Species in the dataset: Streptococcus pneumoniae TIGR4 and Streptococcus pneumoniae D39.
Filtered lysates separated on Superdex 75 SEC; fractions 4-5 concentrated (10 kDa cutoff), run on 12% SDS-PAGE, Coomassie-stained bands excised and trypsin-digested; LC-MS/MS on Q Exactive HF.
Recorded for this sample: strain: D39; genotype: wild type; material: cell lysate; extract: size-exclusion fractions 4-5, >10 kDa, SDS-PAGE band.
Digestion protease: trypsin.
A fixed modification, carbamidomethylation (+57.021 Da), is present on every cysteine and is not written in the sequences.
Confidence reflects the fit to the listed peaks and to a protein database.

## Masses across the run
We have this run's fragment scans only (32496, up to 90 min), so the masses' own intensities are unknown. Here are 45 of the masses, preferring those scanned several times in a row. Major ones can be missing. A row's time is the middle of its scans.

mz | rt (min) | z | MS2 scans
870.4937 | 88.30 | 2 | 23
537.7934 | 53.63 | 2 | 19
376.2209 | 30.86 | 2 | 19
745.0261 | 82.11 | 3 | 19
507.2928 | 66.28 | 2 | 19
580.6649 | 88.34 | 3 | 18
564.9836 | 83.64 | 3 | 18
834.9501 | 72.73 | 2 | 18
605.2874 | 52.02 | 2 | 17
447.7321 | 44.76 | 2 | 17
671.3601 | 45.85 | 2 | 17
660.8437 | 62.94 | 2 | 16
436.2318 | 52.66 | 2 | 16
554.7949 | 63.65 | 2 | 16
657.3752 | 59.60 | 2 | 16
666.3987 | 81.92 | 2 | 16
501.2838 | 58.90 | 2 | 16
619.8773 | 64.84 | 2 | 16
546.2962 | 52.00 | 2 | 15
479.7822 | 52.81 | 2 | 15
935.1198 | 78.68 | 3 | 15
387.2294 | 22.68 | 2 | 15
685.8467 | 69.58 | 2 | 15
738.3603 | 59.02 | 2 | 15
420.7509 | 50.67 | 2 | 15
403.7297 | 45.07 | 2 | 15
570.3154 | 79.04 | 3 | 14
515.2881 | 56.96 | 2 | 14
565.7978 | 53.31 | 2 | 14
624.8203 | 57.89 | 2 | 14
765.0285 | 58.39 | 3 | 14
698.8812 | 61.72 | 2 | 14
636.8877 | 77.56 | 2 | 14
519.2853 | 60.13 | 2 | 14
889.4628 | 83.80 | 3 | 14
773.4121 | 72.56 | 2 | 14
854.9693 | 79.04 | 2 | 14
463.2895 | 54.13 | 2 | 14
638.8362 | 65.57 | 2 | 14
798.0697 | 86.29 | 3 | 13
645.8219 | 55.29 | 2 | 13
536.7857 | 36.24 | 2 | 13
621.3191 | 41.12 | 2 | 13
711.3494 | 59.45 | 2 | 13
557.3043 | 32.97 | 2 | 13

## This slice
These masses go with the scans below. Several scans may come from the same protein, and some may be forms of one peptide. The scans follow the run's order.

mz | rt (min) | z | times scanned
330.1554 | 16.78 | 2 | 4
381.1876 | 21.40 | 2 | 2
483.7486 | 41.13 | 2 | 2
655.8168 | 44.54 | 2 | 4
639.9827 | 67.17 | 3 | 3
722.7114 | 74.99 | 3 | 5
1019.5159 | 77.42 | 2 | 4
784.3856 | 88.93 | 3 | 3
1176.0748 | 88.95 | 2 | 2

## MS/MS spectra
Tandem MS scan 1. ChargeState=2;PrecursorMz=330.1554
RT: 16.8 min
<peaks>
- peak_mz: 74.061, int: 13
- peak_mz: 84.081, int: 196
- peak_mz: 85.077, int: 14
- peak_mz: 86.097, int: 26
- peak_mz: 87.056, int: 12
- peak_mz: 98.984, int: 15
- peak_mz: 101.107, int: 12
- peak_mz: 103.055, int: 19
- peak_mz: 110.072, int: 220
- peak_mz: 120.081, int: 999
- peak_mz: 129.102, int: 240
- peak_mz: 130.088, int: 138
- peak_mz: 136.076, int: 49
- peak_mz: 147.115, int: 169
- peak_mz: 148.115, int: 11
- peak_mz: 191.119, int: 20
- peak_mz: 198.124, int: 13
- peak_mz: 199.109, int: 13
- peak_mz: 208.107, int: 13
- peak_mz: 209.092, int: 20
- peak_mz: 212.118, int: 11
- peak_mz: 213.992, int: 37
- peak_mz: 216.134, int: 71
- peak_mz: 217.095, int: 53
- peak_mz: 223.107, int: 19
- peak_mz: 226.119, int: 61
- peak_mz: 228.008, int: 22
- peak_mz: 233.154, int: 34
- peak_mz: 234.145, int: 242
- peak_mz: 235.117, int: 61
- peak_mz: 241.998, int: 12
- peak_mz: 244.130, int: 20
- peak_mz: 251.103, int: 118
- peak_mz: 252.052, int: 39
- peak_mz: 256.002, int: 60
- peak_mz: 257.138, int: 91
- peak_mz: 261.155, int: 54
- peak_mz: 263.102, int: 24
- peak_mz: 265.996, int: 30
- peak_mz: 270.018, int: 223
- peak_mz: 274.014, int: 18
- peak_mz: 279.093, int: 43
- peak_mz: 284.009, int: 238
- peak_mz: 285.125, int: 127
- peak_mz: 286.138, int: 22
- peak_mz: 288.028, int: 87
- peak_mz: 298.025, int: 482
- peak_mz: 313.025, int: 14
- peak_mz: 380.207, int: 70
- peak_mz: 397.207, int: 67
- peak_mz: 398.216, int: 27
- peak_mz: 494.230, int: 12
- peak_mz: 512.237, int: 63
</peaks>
Labelled peaks: no assignments
Sequence: unidentified

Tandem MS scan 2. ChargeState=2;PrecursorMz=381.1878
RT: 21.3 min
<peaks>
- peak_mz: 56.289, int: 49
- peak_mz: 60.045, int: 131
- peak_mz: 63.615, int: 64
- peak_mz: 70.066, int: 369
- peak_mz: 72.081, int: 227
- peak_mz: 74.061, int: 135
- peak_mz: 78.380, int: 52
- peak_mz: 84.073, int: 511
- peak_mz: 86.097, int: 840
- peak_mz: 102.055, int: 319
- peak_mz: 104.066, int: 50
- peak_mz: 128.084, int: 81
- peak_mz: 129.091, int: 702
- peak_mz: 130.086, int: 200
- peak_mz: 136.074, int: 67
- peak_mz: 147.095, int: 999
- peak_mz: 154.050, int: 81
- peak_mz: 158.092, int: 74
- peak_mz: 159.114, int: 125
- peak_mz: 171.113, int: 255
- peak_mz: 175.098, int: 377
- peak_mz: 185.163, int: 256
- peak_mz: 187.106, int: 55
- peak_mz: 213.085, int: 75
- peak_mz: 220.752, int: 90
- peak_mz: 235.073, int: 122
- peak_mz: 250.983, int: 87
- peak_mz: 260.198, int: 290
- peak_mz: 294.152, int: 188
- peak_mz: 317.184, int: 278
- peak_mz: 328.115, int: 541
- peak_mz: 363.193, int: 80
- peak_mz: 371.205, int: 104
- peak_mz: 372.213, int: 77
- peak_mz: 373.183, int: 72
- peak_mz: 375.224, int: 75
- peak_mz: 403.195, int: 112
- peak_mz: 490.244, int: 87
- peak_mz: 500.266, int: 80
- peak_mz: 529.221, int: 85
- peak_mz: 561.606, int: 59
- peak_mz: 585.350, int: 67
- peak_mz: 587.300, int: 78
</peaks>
Labelled peaks:
y2 +IK: 260.198
y3 +D: 375.224
y4 +D: 490.244
y5 +P: 587.300
y5^2: 294.152
y1-NH3: 130.086
a1: 60.045
int(PDD): 328.115
imm. P: 70.066
imm. L/I: 86.097
Sequence: SSPDDIK - 99%

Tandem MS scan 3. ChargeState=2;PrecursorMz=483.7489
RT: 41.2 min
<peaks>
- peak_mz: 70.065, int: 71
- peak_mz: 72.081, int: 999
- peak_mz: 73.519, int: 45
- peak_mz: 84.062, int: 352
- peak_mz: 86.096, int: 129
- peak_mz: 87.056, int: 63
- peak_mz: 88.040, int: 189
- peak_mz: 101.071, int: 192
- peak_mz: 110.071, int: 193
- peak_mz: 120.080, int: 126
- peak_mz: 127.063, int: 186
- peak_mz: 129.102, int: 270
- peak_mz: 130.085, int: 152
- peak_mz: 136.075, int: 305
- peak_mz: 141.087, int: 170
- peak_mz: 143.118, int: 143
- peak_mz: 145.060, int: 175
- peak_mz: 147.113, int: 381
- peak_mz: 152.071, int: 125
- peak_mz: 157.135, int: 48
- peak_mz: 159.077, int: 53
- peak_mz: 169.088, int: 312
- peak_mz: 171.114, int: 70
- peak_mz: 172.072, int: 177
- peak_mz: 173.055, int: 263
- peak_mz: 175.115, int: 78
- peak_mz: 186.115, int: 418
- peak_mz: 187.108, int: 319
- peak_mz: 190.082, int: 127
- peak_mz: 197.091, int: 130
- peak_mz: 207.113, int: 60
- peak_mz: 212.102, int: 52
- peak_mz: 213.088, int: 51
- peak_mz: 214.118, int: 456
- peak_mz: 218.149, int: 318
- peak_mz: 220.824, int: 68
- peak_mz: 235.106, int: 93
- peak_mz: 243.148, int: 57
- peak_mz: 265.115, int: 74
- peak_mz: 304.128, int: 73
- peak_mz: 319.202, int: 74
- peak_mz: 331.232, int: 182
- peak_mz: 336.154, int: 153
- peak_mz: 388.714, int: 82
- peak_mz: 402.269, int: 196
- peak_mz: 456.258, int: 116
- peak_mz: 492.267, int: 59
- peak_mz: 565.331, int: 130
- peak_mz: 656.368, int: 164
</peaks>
Labelled peaks:
y1 +K: 147.113
y2 +A: 218.149
y3 +L: 331.232
y4 +A: 402.269
y5 +Y: 565.331
b2 +DG: 173.055
y1-H2O: 129.102
y1-NH3: 130.085
y7-H2O^2: 388.714
a1: 88.040
a2: 145.060
int(TYA): 336.154
imm. L/I: 86.096
imm. Q: 101.071
imm. Y: 136.075
Sequence: DGQTYALAK - 99%

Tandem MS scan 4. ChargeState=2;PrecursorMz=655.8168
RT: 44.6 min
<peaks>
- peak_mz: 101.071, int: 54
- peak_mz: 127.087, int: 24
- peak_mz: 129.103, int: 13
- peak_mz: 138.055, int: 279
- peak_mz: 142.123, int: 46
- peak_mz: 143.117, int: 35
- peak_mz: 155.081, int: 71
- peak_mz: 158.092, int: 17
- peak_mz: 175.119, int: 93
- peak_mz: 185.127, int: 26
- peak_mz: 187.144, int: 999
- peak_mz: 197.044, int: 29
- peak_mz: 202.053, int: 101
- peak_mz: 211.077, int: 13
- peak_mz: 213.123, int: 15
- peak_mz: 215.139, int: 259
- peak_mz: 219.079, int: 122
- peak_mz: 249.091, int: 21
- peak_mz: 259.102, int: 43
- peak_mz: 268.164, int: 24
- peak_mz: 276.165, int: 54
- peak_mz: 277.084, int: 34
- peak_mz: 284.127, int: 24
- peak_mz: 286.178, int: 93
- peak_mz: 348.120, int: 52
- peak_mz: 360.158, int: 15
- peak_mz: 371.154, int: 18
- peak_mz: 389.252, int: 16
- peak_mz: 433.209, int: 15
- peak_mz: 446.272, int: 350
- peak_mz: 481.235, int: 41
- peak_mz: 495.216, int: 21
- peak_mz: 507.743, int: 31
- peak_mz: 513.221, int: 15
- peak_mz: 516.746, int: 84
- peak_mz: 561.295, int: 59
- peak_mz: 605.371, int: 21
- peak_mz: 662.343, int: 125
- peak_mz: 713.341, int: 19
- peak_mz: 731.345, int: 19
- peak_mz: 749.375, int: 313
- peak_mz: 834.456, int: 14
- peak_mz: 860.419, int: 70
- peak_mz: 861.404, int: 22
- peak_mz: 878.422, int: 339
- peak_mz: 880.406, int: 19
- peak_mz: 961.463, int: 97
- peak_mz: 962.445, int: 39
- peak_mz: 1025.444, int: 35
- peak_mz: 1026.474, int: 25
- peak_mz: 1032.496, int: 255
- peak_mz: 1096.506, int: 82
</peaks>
Labelled peaks:
y1 +R: 175.119
y2 +T: 276.165
y3 +L: 389.252
y4 +G: 446.272
y5 +D: 561.295
y6 +T: 662.343
y7 +S: 749.375
y8 +E: 878.422
y9 +M[Oxidation]: 1025.444
y10 +A: 1096.506
b2 +TI: 215.139
b3 +A: 286.178
b4 +M[Oxidation]: 433.209
y1-NH3: 158.092
y8-H2O: 860.419
y8-NH3: 861.404
y9-CH4SO: 961.463
y10-CH4SO: 1032.496
b3-H2O: 268.164
a2: 187.144
int(IA): 185.127
int(AM[Oxidation]): 219.079
int(M[Oxidation]E-CO): 249.091
int(M[Oxidation]E): 277.084
int(AM[Oxidation]E): 348.120
Sequence: TIAM[Oxidation]ESTDGLTR - 99%

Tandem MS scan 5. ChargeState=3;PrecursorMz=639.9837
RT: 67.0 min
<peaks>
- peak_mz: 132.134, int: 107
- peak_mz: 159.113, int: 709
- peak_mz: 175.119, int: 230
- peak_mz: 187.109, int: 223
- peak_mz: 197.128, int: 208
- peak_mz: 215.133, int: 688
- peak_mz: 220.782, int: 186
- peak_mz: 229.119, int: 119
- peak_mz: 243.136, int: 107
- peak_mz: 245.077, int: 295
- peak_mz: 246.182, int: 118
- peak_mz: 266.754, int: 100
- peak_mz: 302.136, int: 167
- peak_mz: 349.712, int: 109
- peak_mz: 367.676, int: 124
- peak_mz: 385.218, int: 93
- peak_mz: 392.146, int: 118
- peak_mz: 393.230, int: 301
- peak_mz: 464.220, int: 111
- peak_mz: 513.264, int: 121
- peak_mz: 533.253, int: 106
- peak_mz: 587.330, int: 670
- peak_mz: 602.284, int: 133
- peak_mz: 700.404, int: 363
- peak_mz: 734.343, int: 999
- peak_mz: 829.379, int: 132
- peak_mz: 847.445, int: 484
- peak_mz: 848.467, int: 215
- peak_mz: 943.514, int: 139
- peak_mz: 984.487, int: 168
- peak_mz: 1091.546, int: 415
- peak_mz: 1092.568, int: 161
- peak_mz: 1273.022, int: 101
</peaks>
Labelled peaks:
y1 +R: 175.119
y3 +AF: 393.230
y6 +PED: 734.343
y6^2: 367.676
y7 +L: 847.445
y8 +H: 984.487
b2 +EI: 243.136
Sequence: EILDGKYDHLPEDAFR - 90%

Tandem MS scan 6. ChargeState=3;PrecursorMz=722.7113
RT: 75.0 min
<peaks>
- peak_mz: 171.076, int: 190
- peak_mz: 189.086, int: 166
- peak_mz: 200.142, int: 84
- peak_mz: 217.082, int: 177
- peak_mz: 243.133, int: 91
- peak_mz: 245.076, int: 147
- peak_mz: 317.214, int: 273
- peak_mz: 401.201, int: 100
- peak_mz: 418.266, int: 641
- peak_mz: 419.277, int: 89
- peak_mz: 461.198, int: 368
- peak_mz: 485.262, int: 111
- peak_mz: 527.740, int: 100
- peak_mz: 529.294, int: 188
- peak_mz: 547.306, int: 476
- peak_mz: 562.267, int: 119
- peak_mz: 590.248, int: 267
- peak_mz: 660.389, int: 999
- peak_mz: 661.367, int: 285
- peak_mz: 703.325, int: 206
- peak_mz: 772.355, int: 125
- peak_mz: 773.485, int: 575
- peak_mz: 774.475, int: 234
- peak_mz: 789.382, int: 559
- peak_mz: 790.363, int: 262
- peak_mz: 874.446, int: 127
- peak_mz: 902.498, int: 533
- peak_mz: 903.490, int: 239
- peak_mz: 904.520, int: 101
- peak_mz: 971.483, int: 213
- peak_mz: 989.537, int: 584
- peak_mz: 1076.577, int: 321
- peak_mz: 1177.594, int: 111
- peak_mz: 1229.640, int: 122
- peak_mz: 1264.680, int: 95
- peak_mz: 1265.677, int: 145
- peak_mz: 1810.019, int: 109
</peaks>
Labelled peaks:
y3 +GIK: 317.214
y4 +T: 418.266
y5 +E: 547.306
y6 +L: 660.389
y7 +I: 773.485
y9 +SE: 989.537
y10 +S: 1076.577
y12 +ST: 1264.680
b2 +KA: 200.142
b7: 789.382
b11: 1177.594
y5-H2O: 529.294
b7-NH3: 772.355
b9-H2O: 971.483
int(ST-H2O): 171.076
int(ST): 189.086
int(SE): 217.082
int(EL): 243.133
int(DE): 245.076
int(LETG): 401.201
int(EILE): 485.262
int(PTFDE): 590.248
int(PTFDEL): 703.325
y12 13C: 1265.677
Sequence: KAPTFDELSTSSEILETGIK - 99%

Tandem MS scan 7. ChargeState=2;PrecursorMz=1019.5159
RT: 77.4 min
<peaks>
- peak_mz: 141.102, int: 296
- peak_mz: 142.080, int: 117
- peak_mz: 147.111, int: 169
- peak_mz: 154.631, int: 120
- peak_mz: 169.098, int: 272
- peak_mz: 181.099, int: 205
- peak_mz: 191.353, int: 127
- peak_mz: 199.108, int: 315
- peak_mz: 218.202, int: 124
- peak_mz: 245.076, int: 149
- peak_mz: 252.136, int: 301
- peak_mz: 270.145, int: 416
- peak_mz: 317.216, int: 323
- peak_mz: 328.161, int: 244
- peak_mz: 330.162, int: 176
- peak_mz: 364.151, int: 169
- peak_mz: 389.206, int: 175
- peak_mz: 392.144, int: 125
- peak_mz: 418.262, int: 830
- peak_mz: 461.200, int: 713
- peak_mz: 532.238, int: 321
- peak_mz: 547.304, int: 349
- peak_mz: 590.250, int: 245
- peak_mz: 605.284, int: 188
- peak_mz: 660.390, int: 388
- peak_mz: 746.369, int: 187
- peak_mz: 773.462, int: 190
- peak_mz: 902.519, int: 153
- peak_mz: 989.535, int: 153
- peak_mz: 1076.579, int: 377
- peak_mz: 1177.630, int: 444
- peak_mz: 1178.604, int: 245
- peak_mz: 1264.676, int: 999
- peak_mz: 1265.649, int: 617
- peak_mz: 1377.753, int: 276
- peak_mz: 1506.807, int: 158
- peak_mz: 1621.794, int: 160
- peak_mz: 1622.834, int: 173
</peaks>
Relative to scan 6, this peptide measures about 128.09 Da lighter. The peaks in common include that scan's y3, y4, y5, y6, y9, y10 and y12.
Labelled peaks:
y1 +K: 147.111
y3 +GI: 317.216
y4 +T: 418.262
y5 +E: 547.304
y6 +L: 660.390
y7 +I: 773.462
y8 +E: 902.519
y9 +S: 989.535
y10 +S: 1076.579
y11 +T: 1177.630
y12 +S: 1264.676
y13 +L: 1377.753
y14 +E: 1506.807
y15 +D: 1621.794
b2 +AP: 169.098
b3 +T: 270.145
b5 +FD: 532.238
b3-H2O: 252.136
a2: 141.102
int(PT): 199.108
int(DE): 245.076
int(ELS): 330.162
int(TFD): 364.151
int(FDE): 392.144
int(PTFD): 461.200
Sequence: APTFDELSTSSEILETGIK - 99%

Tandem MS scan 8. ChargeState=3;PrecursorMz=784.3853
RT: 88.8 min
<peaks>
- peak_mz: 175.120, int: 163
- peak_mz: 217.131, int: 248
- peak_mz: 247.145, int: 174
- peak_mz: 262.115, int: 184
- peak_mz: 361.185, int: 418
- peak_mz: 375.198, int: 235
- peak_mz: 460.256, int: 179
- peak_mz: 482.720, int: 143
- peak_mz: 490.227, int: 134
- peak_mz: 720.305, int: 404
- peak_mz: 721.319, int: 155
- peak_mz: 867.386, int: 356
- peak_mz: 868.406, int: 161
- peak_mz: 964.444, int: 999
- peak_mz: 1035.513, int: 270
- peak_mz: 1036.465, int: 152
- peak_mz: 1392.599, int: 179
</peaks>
Labelled peaks:
y1 +R: 175.120
y3 +AE: 375.198
y4 +D: 490.227
y6 +TE: 720.305
y7 +F: 867.386
y8 +P: 964.444
y8^2: 482.720
b2 +VF: 247.145
b3 +N: 361.185
b4 +V: 460.256
Sequence: VFNVLGDTIDLEAPFTEDAER - 90%

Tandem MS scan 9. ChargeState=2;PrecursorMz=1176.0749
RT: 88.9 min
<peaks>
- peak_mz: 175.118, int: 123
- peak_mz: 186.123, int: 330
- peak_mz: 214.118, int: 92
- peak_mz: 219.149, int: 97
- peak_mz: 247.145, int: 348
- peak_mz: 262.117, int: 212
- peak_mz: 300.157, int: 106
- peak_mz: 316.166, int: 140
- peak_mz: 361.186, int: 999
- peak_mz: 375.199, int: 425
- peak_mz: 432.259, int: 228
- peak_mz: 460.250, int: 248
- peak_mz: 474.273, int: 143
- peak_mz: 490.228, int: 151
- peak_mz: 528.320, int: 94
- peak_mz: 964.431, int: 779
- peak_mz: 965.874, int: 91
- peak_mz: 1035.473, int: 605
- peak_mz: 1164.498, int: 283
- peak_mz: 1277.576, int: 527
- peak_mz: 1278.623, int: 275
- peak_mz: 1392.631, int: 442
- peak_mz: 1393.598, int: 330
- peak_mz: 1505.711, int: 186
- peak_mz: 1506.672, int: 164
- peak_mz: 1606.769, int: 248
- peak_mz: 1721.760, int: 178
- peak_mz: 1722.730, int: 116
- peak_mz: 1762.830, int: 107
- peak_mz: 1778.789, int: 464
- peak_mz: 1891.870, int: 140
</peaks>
Same neutral mass as scan 8, at another charge and at about the same time. Shared peaks include that scan's b2, b3, b4, y1, y3, y4 and y8.
Labelled peaks:
y1 +R: 175.118
y3 +AE: 375.199
y4 +D: 490.228
y8: 964.431
y9 +A: 1035.473
y10 +E: 1164.498
y11 +L: 1277.576
y12 +D: 1392.631
y13 +I: 1505.711
y14 +T: 1606.769
y15 +D: 1721.760
y16 +G: 1778.789
y17 +L: 1891.870
b2 +VF: 247.145
b3 +N: 361.186
b4 +V: 460.250
a2: 219.149
a4: 432.259
int(NV-CO): 186.123
int(NV): 214.118
int(FN): 262.117
int(APF): 316.166
Sequence: VFNVLGDTIDLEAPFTEDAER - 99%

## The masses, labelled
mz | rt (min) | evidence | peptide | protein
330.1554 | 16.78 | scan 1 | not assigned | -
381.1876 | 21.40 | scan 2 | SSPDDIK | S1 motif domain-containing protein (A0A0H2ZLJ5)
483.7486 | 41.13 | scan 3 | DGQTYALAK | S1 motif domain-containing protein (A0A0H2ZLJ5)
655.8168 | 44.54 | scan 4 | TIAM[Oxidation]ESTDGLTR | atpD
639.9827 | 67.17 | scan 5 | EILDGKYDHLPEDAFR | atpD
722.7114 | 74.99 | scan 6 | KAPTFDELSTSSEILETGIK | atpD
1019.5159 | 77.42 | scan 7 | APTFDELSTSSEILETGIK | atpD
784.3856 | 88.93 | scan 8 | VFNVLGDTIDLEAPFTEDAER | atpD
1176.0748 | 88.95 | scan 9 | VFNVLGDTIDLEAPFTEDAER | atpD

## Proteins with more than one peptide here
- Scans 2 and 3: 2 peptides of S1 motif domain-containing protein (SPD_0836, A0A0H2ZLJ5). These scans cover residues 39-47 and 258-264 of its 297 residues.
- Scans 4, 5, 6, 7, 8 and 9: 5 peptides of ATP synthase subunit beta (atpD, Q04HT9). These scans cover residues 58-69, 92-112, 118-137 and 436-451 of its 468 residues.